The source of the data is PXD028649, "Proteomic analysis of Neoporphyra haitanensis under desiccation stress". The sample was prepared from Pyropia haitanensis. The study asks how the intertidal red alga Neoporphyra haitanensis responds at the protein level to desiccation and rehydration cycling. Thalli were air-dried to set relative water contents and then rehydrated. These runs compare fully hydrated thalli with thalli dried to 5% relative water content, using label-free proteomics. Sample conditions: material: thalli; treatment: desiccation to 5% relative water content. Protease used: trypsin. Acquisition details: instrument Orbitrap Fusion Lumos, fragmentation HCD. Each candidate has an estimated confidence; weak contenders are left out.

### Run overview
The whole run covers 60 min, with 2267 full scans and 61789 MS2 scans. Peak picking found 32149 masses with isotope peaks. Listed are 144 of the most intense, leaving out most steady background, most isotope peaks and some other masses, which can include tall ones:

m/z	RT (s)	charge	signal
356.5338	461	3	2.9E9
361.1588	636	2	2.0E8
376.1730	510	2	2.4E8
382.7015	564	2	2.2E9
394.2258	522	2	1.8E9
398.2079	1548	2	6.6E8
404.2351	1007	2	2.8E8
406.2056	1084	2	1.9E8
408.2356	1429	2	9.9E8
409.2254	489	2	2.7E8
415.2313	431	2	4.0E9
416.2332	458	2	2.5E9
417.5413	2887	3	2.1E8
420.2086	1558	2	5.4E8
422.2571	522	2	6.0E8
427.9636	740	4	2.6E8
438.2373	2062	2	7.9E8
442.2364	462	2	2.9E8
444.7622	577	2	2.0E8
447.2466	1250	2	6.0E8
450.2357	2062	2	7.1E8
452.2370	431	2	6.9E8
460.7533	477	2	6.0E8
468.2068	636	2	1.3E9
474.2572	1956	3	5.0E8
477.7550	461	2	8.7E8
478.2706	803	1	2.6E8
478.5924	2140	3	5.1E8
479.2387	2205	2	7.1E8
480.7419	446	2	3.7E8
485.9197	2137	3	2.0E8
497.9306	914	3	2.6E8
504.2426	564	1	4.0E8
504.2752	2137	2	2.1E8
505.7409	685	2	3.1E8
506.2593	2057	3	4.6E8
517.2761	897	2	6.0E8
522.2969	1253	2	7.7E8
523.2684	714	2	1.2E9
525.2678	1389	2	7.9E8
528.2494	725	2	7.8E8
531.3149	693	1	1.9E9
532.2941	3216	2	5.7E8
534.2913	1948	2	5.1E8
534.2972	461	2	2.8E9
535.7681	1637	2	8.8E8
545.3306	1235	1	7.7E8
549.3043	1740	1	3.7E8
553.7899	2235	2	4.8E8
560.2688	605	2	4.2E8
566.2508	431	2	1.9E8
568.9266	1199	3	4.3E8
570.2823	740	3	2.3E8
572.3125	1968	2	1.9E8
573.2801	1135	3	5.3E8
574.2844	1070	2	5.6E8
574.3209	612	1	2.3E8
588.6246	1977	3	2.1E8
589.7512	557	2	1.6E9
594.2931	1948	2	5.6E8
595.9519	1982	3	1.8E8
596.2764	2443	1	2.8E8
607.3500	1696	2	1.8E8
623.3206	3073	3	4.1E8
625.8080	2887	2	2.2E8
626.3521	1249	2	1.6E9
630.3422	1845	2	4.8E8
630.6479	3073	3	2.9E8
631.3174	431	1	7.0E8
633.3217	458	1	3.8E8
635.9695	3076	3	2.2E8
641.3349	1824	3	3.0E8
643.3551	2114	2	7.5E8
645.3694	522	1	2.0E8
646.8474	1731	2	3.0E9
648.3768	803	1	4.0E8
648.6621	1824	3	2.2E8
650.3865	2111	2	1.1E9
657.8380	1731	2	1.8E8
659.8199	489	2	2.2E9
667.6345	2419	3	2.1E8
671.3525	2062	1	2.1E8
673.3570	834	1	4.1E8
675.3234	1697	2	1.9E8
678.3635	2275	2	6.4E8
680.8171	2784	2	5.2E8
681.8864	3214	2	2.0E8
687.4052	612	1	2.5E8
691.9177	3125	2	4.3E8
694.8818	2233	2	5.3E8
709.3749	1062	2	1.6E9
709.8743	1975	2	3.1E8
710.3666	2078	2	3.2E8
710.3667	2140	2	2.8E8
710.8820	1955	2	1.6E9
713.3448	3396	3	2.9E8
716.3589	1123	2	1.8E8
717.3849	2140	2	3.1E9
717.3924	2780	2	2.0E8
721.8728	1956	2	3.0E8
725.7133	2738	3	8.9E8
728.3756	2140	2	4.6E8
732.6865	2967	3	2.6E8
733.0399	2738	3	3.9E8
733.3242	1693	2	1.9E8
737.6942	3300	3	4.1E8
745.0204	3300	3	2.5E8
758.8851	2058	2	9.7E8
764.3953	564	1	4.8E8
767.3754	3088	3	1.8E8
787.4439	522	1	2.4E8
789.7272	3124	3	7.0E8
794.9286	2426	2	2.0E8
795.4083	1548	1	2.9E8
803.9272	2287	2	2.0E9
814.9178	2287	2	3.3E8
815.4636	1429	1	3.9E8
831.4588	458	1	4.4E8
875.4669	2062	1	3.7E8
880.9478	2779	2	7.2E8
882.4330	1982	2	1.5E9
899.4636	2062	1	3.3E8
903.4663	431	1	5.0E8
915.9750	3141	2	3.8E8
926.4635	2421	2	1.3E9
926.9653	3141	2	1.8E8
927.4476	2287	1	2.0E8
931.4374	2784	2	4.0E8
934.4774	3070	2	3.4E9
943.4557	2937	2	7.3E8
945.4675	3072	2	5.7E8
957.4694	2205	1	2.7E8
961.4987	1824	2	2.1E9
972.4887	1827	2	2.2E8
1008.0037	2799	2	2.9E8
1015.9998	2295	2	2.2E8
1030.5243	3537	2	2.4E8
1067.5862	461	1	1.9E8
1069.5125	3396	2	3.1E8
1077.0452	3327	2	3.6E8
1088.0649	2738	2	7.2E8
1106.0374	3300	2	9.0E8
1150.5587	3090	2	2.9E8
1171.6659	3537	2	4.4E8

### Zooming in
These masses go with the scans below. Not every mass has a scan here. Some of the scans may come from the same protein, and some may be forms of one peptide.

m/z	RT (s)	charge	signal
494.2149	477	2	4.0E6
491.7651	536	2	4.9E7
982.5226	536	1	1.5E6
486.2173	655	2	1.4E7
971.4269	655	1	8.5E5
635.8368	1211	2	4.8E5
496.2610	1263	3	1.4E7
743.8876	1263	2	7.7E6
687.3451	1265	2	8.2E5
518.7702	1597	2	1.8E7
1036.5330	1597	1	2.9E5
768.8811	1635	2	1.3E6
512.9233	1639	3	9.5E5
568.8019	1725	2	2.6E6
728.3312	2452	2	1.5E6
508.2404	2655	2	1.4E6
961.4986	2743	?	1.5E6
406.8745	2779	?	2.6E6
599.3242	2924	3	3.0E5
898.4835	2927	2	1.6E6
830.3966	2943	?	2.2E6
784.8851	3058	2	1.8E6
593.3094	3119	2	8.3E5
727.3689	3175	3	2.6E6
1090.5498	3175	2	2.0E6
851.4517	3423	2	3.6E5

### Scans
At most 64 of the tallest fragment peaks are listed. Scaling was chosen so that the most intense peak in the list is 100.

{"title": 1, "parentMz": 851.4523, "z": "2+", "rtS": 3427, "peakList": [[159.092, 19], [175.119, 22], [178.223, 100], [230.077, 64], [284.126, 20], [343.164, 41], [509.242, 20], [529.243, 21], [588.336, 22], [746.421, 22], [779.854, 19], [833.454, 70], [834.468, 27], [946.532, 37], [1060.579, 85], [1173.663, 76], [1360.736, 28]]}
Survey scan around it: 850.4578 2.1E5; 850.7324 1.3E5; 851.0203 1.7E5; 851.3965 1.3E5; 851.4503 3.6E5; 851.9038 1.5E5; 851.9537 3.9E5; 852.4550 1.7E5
Peaks accounted for:
ion	m/z
y1	175.119
y8	746.421
y9	833.454
y10	946.532
y11	1060.579
y12	1173.663
b2	230.077
b3	343.164
b4	529.243
imm. W	159.092
Leading candidate: DNLWLNLSTGVIGSGR [99%]
Source protein: Uncharacterized protein (I4F81_004837, A0ACC3BXF4, Pyropia yezoensis)

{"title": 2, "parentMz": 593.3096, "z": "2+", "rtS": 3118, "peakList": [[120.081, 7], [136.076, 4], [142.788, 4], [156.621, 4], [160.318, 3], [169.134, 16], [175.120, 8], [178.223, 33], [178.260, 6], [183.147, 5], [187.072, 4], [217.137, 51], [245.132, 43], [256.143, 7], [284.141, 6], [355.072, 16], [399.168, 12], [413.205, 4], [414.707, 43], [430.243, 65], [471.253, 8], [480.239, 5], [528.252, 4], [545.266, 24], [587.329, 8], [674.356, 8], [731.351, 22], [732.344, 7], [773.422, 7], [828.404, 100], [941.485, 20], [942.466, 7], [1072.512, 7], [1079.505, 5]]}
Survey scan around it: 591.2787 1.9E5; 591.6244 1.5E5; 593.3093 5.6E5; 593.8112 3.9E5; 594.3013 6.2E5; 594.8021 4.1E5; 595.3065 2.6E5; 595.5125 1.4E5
Peaks accounted for:
ion	m/z
y1	175.120
y4	430.243
y5	545.266
y6	731.351
y7	828.404
y7++	414.707
y8	941.485
y8++	471.253
y9	1072.512
b2	245.132
y5-NH3	528.252
a2	217.137
int(PW-CO)	256.143
int(PW)	284.141
int(PWD)	399.168
Leading candidate: IMLPWDPTGR [99%]
Source protein: Uncharacterized protein (I4F81_011872, A0ACC3CH18, Pyropia yezoensis)

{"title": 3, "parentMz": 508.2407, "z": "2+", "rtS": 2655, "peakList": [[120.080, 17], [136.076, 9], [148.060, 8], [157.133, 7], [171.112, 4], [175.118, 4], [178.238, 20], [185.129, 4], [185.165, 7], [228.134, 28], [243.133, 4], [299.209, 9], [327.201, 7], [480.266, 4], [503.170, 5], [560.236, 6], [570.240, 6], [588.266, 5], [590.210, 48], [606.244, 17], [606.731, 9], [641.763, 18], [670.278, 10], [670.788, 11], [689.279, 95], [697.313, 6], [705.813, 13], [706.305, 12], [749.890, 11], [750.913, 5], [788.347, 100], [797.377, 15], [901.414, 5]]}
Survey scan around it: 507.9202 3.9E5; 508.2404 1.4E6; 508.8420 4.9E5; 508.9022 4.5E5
Peaks accounted for:
ion	m/z
y1	148.060
y4	503.170
y5	590.210
y6	689.279
y7	788.347
y8	901.414
b3	228.134
b4	327.201
b8	797.377
a4	299.209
int(GI)	171.112
imm. F	120.080
Leading candidate: GGIVVSFDAE with a sodium ion in place of a proton (+21.982 Da); the site is not settled [90%]
Source protein: Uncharacterized protein (I4F81_000395, A0ACC3BJ52, Pyropia yezoensis)

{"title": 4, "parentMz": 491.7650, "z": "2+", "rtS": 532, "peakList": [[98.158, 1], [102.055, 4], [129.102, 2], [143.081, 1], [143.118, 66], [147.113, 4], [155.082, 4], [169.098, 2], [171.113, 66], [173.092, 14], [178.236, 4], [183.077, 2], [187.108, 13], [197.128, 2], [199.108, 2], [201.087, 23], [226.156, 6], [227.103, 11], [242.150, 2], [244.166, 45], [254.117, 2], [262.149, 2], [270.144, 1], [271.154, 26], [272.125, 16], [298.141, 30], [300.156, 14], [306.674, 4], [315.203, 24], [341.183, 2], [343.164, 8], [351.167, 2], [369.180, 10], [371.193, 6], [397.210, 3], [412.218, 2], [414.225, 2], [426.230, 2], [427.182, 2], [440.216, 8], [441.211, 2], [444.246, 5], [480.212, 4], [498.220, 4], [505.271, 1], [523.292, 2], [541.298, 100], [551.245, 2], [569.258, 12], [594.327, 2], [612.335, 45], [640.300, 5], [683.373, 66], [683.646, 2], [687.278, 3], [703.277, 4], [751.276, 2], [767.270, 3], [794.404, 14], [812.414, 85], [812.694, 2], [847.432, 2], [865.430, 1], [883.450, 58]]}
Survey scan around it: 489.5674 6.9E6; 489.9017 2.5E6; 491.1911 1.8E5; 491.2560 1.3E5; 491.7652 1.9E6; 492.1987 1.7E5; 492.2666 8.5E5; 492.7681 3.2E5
Peaks accounted for:
ion	m/z
y2	187.108
y8	683.373
b3	300.156
b4	371.193
b6	541.298
b7	612.335
y2-H2O	169.098
b6-H2O	523.292
b7-H2O	594.327
int(ALG)	242.150
Leading candidate: LDAALGASPPA [90%]
Source protein: Uncharacterized protein (I4F81_011636, A0ACC3CGD7, Pyropia yezoensis)

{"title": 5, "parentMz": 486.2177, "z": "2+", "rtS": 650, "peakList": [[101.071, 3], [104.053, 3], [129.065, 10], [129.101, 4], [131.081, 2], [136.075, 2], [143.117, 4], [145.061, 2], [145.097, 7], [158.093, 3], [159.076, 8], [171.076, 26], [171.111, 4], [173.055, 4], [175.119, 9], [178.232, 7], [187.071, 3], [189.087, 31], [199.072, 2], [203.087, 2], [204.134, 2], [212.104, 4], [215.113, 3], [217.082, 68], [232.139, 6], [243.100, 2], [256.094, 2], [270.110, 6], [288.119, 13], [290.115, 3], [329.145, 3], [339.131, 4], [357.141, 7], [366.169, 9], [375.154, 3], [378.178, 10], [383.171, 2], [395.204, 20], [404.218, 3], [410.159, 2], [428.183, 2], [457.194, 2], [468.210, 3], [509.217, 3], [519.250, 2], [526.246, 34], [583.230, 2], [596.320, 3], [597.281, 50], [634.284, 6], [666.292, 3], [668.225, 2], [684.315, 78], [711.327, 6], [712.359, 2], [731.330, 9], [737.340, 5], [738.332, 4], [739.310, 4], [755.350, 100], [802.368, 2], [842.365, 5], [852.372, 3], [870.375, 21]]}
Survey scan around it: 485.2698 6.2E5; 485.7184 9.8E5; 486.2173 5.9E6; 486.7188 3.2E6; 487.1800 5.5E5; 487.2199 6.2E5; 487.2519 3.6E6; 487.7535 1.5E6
Peaks accounted for:
ion	m/z
y1	175.119
y2	232.139
y3	395.204
y4	526.246
y5	597.281
y6	684.315
y7	755.350
y7++	378.178
y8	870.375
b2	217.082
b3	288.119
b4	375.154
y1-NH3	158.093
y2-NH3	215.113
y4-NH3	509.217
y7-H2O	737.340
y8-H2O	852.372
b2-H2O	199.072
b3-H2O	270.110
b4-H2O	357.141
a2	189.087
int(AS-CO)	131.081
int(AS)	159.076
int(DA)	187.071
int(AM)	203.087
int(SAM)	290.115
imm. M	104.053
imm. Y	136.075
Leading candidate: TDASAMYGR [99%]
Source protein: Uncharacterized protein (I4F81_000395, A0ACC3BJ52, Pyropia yezoensis)

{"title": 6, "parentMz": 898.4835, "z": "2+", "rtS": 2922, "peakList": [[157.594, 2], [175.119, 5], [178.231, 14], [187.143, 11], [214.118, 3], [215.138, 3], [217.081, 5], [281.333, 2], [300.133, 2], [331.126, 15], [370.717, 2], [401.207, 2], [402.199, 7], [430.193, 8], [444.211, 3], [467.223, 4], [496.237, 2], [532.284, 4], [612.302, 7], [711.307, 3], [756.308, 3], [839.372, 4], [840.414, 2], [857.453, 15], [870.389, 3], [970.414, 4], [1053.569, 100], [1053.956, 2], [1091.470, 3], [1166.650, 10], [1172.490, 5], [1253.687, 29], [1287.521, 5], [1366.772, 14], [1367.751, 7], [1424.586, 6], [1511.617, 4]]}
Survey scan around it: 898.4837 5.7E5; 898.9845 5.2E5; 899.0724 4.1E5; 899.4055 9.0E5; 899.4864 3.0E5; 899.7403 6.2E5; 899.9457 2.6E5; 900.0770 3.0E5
Peaks accounted for:
ion	m/z
y1	175.119
y5	532.284
y8	857.453
y10	1053.569
y11	1166.650
y12	1253.687
y13	1366.772
b2	217.081
b3	331.126
b4	430.193
y8-NH3	840.414
b6-H2O	612.302
a4	402.199
int(NV)	214.118
Leading candidate: SENVLSLPVPVEAATNR [99%]
Source protein: Uncharacterized protein (I4F81_004837, A0ACC3BXF4, Pyropia yezoensis)

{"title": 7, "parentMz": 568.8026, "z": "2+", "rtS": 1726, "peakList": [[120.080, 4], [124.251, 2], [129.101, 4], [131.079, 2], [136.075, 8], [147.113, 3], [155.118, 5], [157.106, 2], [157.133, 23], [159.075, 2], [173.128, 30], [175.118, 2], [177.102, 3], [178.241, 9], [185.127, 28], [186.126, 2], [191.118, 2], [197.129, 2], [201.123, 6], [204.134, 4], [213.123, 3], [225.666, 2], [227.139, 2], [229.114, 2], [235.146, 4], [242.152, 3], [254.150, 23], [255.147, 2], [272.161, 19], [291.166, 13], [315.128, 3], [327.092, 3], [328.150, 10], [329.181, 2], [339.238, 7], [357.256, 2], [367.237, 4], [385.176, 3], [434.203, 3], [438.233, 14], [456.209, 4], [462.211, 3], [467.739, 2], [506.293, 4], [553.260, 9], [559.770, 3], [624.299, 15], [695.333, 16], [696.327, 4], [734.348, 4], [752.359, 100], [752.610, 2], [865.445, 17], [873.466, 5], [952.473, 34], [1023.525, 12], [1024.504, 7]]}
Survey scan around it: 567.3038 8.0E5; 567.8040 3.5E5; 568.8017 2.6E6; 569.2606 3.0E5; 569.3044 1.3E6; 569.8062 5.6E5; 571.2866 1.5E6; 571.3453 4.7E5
Peaks accounted for:
ion	m/z
y1	147.113
y2	204.134
y3	291.166
y4	438.233
y5	553.260
y6	624.299
y7	695.333
y8	752.359
y9	865.445
y10	952.473
y11	1023.525
b2	185.127
b3	272.161
y1-H2O	129.101
y8-H2O	734.348
y10-H2O++	467.739
b3-H2O	254.150
b4-H2O	367.237
a2	157.133
int(AS)	159.075
int(SI-CO)	173.128
int(SI)	201.123
int(IGA)	242.152
int(GAAD)	315.128
int(ASIG)	329.181
imm. F	120.080
Leading candidate: LASIGAADFSGK [99%]
Source protein: Uncharacterized protein (I4F81_000395, A0ACC3BJ52, Pyropia yezoensis)

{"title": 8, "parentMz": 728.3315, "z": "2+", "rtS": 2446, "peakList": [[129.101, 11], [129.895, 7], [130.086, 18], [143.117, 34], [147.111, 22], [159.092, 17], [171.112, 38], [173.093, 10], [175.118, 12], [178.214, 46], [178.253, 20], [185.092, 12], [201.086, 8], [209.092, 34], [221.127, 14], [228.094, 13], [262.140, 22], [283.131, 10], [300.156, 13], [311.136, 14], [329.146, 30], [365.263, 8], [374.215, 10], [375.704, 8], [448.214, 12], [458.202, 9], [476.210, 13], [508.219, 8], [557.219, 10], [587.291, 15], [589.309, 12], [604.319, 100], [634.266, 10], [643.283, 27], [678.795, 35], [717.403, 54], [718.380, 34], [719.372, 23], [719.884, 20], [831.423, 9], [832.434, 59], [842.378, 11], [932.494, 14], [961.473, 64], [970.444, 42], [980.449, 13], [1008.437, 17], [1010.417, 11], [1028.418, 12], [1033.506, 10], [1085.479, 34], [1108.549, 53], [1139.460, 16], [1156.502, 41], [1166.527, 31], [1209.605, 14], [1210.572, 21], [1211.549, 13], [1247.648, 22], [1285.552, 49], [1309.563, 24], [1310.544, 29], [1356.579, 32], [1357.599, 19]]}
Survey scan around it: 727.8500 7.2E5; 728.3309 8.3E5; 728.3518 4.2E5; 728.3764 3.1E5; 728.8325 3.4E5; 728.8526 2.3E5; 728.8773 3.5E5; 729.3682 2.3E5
Peaks accounted for: none made
Leading candidate: no confident match

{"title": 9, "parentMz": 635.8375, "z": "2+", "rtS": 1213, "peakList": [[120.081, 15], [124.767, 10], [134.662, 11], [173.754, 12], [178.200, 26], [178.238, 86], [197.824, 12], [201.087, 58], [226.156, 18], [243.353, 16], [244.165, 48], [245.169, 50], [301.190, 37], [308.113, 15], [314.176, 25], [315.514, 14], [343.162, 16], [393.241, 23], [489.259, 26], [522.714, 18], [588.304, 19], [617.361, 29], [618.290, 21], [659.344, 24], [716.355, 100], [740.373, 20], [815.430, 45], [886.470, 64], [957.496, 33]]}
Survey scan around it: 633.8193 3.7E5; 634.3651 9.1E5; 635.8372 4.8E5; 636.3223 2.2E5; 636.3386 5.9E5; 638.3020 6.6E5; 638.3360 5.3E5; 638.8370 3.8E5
Peaks accounted for:
ion	m/z
y6	815.430
y7	886.470
y8	957.496
b3	314.176
imm. F	120.081
Leading candidate: ELAAAAHFERR [60%]
Source protein: Uncharacterized protein (I4F81_003046, A0ACC3BSH8, Pyropia yezoensis), if the peptide is right

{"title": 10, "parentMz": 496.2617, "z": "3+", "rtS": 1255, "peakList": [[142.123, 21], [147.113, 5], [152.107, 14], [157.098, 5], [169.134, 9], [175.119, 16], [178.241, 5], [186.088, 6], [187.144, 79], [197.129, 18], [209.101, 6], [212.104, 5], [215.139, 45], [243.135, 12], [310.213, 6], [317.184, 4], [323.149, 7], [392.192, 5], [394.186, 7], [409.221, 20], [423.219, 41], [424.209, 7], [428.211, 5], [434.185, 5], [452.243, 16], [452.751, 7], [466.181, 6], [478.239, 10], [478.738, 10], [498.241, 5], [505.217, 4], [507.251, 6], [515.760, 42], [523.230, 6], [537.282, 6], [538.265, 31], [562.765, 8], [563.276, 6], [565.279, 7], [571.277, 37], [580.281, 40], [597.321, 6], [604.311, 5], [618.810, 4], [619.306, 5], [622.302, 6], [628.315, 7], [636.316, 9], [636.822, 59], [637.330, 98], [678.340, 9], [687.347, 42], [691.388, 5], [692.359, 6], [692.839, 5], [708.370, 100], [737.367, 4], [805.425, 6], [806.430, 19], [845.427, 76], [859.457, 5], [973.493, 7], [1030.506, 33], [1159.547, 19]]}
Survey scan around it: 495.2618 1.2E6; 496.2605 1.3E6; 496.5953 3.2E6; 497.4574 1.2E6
Peaks accounted for:
ion	m/z
y1	175.119
y3	409.221
y4	538.265
y5	637.330
y6	708.370
y7	845.427
y7++	423.219
y8	973.493
y9	1030.506
y9++	515.760
y10	1159.547
y10++	580.281
y11++	636.822
y12++	687.347
b2	215.139
y3-NH3	392.192
y8-H2O++	478.239
y8-NH3++	478.738
y9-NH3++	507.251
y10-H2O++	571.277
y11-NH3++	628.315
y12-H2O++	678.340
b2-H2O	197.129
b3-H2O	310.213
a2	187.144
int(GQ)	186.088
int(LE)	243.135
int(GQH)	323.149
int(GQHA)	394.186
Leading candidate: LTLEGQHAVEYAR [99%]
Source protein: Uncharacterized protein (I4F81_000395, A0ACC3BJ52, Pyropia yezoensis)

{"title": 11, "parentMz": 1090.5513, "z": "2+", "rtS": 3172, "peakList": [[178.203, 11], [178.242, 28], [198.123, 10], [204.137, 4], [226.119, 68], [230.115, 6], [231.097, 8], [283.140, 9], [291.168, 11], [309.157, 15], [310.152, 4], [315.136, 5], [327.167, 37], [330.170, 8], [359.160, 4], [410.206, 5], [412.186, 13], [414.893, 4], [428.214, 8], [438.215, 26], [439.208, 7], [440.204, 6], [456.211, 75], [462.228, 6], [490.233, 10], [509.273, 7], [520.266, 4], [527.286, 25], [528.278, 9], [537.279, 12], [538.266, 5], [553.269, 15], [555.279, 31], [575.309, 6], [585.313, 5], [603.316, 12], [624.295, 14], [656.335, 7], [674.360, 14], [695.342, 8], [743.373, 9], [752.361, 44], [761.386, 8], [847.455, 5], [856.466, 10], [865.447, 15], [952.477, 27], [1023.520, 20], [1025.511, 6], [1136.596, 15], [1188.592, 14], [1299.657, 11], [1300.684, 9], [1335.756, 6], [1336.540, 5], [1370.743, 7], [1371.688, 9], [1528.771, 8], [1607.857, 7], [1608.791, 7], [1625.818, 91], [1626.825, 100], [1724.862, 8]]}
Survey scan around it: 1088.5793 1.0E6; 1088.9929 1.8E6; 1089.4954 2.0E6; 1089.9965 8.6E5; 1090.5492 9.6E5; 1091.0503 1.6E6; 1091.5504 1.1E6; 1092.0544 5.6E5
Against scan 7, the neutral mass is about 1043.50 Da heavier. Recurring here: that scan's y3, y5, y6, y7, y8, y9, y10 and y11.
Peaks accounted for:
ion	m/z
y2	204.137
y3	291.168
y5	553.269
y6	624.295
y7	695.342
y8	752.361
y9	865.447
y10	952.477
y11	1023.520
y12	1136.596
y13	1299.657
y16	1528.771
y17	1625.818
y18	1724.862
b2	226.119
b3	327.167
b4	456.211
b5	555.279
y17-NH3	1608.791
b3-H2O	309.157
a2	198.123
a4	428.214
a5	527.286
int(QT)	230.115
int(TE)	231.097
int(TEV)	330.170
int(QTE)	359.160
int(PGTAY)	490.233
int(PGTAYL)	603.316
y17 iso1	1626.825
Leading candidate: PQTEVPGTAYLASIGAADFSGK [99%]
Source protein: Uncharacterized protein (I4F81_000395, A0ACC3BJ52, Pyropia yezoensis)

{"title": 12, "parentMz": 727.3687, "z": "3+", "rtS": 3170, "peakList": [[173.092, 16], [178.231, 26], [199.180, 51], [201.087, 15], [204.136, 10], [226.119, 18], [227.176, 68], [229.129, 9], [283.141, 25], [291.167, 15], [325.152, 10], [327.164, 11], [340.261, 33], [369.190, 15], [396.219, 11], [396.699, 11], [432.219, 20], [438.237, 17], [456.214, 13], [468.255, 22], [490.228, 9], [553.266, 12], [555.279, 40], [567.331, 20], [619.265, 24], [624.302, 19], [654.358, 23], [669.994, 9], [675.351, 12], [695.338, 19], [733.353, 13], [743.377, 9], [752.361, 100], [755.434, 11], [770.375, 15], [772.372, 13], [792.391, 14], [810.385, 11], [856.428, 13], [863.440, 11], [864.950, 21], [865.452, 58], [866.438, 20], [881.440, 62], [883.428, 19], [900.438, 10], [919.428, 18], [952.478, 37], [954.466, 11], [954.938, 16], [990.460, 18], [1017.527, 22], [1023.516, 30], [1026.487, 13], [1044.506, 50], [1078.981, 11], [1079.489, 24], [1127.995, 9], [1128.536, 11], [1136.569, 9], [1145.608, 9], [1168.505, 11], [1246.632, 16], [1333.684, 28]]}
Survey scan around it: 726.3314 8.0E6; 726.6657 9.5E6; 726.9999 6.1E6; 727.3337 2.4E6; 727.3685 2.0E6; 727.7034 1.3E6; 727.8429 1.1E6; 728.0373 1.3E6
Same neutral mass as scan 11, in a different charge state and at about the same time. The peaks in common include that scan's y3, y5, y6, y7, y8, y9, y10 and y11.
Peaks accounted for:
ion	m/z
y2	204.136
y3	291.167
y4	438.237
y5	553.266
y6	624.302
y7	695.338
y8	752.361
y9	865.452
y10	952.478
y11	1023.516
b2	226.119
b3	327.164
b4	456.214
b5	555.279
b9	881.440
b10	1044.506
b8-H2O	792.391
b10-H2O	1026.487
int(TA)	173.092
int(PGTAY)	490.228
Leading candidate: PQTEVPGTAYLASIGAADFSGK [99%]
Source protein: Uncharacterized protein (I4F81_000395, A0ACC3BJ52, Pyropia yezoensis)

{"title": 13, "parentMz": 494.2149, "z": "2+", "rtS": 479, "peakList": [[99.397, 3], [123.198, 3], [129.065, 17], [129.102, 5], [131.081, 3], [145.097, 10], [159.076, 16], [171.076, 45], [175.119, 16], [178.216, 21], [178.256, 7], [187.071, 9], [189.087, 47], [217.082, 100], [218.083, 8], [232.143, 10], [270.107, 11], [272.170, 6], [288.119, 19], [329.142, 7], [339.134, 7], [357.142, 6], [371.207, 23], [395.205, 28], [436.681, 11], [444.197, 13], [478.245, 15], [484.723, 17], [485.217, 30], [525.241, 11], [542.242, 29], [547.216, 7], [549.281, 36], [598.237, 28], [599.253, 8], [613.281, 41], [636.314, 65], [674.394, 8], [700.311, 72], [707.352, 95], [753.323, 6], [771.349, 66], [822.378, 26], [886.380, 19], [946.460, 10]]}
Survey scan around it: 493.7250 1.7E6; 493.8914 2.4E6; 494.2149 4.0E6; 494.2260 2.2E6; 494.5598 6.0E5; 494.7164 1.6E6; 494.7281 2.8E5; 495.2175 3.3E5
Against scan 5, the neutral mass is about 15.99 Da heavier. Shared peaks include scan 5's b2, b3, y1, y2 and y3. Shifted by that mass: that scan's y4 to 542.242, y5 to 613.281, y6 to 700.311, y7 to 771.349, y8 to 886.380.
Peaks accounted for:
ion	m/z
y1	175.119
y2	232.143
y3	395.205
y4	542.242
y5	613.281
y6	700.311
y7	771.349
y8	886.380
b2	217.082
b3	288.119
y4-CH4SO	478.245
y5-CH4SO	549.281
y6-CH4SO	636.314
y7-CH4SO	707.352
y7-H2O	753.323
y8-CH4SO	822.378
b3-H2O	270.107
b4-H2O	357.142
a2	189.087
p-H2O++	485.217
int(AS-CO)	131.081
int(AS)	159.076
int(DA)	187.071
b2 iso1	218.083
Leading candidate: TDASAM[Oxidation]YGR [99%]
Source protein: Uncharacterized protein (I4F81_000395, A0ACC3BJ52, Pyropia yezoensis)

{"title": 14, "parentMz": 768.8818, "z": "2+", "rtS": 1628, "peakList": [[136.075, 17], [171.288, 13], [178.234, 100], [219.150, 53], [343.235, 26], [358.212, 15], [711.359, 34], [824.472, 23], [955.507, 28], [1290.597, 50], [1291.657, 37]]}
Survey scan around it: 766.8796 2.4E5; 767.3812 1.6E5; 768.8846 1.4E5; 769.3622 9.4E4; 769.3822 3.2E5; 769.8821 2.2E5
Peaks accounted for:
ion	m/z
y3	343.235
y8	824.472
y9	955.507
y12	1290.597
a2	219.150
imm. Y	136.075
Leading candidate: FVDGYMISSGHPVK [90%]
Source protein: Uncharacterized protein (I4F81_011872, A0ACC3CH18, Pyropia yezoensis)

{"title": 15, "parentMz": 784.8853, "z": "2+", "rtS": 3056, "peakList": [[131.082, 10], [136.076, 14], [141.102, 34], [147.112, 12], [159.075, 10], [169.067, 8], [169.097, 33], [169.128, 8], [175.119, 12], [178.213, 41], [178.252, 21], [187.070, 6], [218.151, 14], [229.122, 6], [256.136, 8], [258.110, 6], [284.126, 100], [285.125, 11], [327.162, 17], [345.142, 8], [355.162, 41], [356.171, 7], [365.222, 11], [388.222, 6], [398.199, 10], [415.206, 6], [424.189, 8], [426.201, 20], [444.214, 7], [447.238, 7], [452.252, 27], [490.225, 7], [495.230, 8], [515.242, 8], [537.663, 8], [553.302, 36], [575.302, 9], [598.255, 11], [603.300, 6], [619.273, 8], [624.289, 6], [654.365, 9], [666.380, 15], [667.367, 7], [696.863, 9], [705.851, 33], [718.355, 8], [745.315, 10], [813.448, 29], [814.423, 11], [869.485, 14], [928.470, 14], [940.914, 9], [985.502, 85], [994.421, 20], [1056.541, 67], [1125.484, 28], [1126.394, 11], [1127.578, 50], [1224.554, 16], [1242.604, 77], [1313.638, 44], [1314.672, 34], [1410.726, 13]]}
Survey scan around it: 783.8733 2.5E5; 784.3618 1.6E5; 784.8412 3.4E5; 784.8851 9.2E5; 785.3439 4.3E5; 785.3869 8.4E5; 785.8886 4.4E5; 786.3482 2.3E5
Peaks accounted for:
ion	m/z
y1	147.112
y2	218.151
y3	365.222
y4	452.252
y5	553.302
y6	666.380
y7	813.448
y8	928.470
y9	985.502
y10	1056.541
y11	1127.578
y12	1242.604
y13	1313.638
y14++	705.851
b2	159.075
b4	327.162
b5-H2O	424.189
a2	131.082
int(AP-CO)	141.102
int(AP)	169.097
int(ADA)	258.110
int(PAD)	284.126
int(APAD)	355.162
int(PADAA)	426.201
Leading candidate: SAPADAAGDFITSFAK [99%]
Source protein: Uncharacterized protein (I4F81_004837, A0ACC3BXF4, Pyropia yezoensis)

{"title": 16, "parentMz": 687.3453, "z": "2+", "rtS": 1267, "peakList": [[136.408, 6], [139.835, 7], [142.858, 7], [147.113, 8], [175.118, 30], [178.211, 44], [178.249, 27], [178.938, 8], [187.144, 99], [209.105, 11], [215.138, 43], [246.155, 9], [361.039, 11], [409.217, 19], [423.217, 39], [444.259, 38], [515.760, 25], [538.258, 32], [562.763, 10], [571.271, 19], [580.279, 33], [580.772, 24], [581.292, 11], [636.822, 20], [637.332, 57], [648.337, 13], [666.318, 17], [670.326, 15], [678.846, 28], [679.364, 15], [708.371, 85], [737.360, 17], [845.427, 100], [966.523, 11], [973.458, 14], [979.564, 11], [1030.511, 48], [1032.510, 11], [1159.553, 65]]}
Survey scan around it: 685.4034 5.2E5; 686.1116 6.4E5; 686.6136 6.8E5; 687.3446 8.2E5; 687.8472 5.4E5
Against scan 10, the neutral mass is about 113.09 Da lighter. The two peak together, so the shorter may have broken off the longer in the ion source. Shared peaks include that scan's y6, y7, y7++, y9, y9++, y10, y10++ and y11++.
Peaks accounted for:
ion	m/z
y1	175.118
y2	246.155
y3	409.217
y4	538.258
y5	637.332
y6	708.371
y7	845.427
y7++	423.217
y9	1030.511
y9++	515.760
y10	1159.553
y10++	580.279
y11++	636.822
b2	215.138
b6	666.318
b7	737.360
y10-H2O++	571.271
a2	187.144
int(HA)	209.105
Leading candidate: TLEGQHAVEYAR [99%]
Source protein: Uncharacterized protein (I4F81_000395, A0ACC3BJ52, Pyropia yezoensis)

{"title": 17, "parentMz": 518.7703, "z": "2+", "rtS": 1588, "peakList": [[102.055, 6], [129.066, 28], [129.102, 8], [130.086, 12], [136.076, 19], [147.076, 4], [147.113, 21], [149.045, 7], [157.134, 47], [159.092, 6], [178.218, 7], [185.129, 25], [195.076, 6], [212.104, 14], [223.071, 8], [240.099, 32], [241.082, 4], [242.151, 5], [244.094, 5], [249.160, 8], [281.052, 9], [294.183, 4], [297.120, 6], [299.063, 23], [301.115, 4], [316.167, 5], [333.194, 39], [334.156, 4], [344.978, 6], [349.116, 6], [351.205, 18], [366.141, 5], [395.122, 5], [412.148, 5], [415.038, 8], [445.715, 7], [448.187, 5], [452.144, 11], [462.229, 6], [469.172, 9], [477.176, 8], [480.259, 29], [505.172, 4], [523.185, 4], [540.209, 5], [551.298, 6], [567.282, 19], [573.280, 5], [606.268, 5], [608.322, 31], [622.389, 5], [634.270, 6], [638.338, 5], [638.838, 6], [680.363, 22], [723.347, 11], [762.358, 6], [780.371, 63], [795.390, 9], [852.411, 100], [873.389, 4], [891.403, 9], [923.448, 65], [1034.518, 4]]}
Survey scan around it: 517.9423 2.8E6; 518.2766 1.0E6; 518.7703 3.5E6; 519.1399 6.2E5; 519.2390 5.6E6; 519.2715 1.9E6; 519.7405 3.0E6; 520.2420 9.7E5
Peaks accounted for:
ion	m/z
y1	147.113
y2	294.183
y3	351.205
y5	567.282
y6	680.363
y7	795.390
y8	852.411
y9	923.448
y9++	462.229
b2	185.129
b3	242.151
y1-H2O	129.102
y1-NH3	130.086
y3-H2O	333.194
a2	157.134
int(AGD)	244.094
imm. E	102.055
Leading candidate: LAGDLSEGFK [99%]
Source protein: Uncharacterized protein (I4F81_000395, A0ACC3BJ52, Pyropia yezoensis)

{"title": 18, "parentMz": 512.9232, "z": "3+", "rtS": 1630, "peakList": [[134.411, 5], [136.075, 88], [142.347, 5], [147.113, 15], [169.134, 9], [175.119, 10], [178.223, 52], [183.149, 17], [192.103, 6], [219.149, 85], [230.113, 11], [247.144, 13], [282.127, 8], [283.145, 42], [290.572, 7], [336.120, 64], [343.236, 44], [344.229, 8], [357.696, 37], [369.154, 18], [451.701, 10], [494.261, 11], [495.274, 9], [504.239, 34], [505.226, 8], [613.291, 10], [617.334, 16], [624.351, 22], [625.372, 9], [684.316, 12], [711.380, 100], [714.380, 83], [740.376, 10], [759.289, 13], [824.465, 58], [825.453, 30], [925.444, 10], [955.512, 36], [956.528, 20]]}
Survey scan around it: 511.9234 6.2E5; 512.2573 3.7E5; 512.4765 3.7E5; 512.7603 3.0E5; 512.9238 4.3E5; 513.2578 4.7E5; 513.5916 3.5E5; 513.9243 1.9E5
The same neutral mass as scan 14, in a different charge state and at about the same time. Recurring here: that scan's y3, y8 and y9.
Peaks accounted for:
ion	m/z
y1	147.113
y3	343.236
y6	624.351
y7	711.380
y8	824.465
y9	955.512
b2	247.144
a2	219.149
int(DGY)	336.120
int(SSGH)	369.154
imm. Y	136.075
Leading candidate: FVDGYMISSGHPVK [99%]
Source protein: Uncharacterized protein (I4F81_011872, A0ACC3CH18, Pyropia yezoensis)

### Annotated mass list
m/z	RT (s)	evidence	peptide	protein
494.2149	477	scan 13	TDASAM[Oxidation]YGR	Uncharacterized protein (A0ACC3BJ52)
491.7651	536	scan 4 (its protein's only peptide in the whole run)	LDAALGASPPA	Uncharacterized protein (A0ACC3CGD7) (rests on one peptide)
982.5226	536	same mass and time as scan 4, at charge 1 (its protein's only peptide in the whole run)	LDAALGASPPA	Uncharacterized protein (A0ACC3CGD7) (rests on one peptide)
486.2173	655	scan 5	TDASAMYGR	Uncharacterized protein (A0ACC3BJ52)
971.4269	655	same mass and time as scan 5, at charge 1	TDASAMYGR	Uncharacterized protein (A0ACC3BJ52)
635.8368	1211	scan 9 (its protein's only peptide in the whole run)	ELAAAAHFERR (uncertain)	Uncharacterized protein (A0ACC3BSH8), if the peptide is right (rests on one peptide)
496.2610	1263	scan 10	LTLEGQHAVEYAR	Uncharacterized protein (A0ACC3BJ52)
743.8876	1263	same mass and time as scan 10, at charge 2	LTLEGQHAVEYAR	Uncharacterized protein (A0ACC3BJ52)
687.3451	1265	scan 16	TLEGQHAVEYAR	Uncharacterized protein (A0ACC3BJ52)
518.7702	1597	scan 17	LAGDLSEGFK	Uncharacterized protein (A0ACC3BJ52)
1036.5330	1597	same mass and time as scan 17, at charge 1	LAGDLSEGFK	Uncharacterized protein (A0ACC3BJ52)
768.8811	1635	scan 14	FVDGYMISSGHPVK	Uncharacterized protein (A0ACC3CH18)
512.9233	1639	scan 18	FVDGYMISSGHPVK	Uncharacterized protein (A0ACC3CH18)
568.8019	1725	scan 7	LASIGAADFSGK	Uncharacterized protein (A0ACC3BJ52)
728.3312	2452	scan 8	not assigned	-
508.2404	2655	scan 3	GGIVVSFDAE plus a sodium ion in place of a proton (+21.982 Da), site not determined	Uncharacterized protein (A0ACC3BJ52)
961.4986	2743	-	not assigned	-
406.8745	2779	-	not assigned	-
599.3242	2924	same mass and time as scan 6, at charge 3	SENVLSLPVPVEAATNR	Uncharacterized protein (A0ACC3BXF4)
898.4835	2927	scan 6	SENVLSLPVPVEAATNR	Uncharacterized protein (A0ACC3BXF4)
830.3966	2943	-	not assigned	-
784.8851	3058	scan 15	SAPADAAGDFITSFAK	Uncharacterized protein (A0ACC3BXF4)
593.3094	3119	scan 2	IMLPWDPTGR	Uncharacterized protein (A0ACC3CH18)
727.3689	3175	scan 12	PQTEVPGTAYLASIGAADFSGK	Uncharacterized protein (A0ACC3BJ52)
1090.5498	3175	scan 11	PQTEVPGTAYLASIGAADFSGK	Uncharacterized protein (A0ACC3BJ52)
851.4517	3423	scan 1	DNLWLNLSTGVIGSGR	Uncharacterized protein (A0ACC3BXF4)

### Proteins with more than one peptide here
- Scans 1, 6 and 15: 3 peptides of Uncharacterized protein (I4F81_004837, A0ACC3BXF4, Pyropia yezoensis). These scans cover residues 267-282, 430-445 and 577-593 of its 945 residues.
- Scans 2, 14 and 18: 2 peptides of Uncharacterized protein (I4F81_011872, A0ACC3CH18, Pyropia yezoensis). These scans cover residues 153-166 and 189-198 of its 235 residues.
- Scans 3, 5, 7, 10, 11, 12, 13, 16 and 17: 7 peptides of Uncharacterized protein (I4F81_000395, A0ACC3BJ52, Pyropia yezoensis). These scans cover residues 77-85, 182-204, 221-242 and 290-299 of its 299 residues.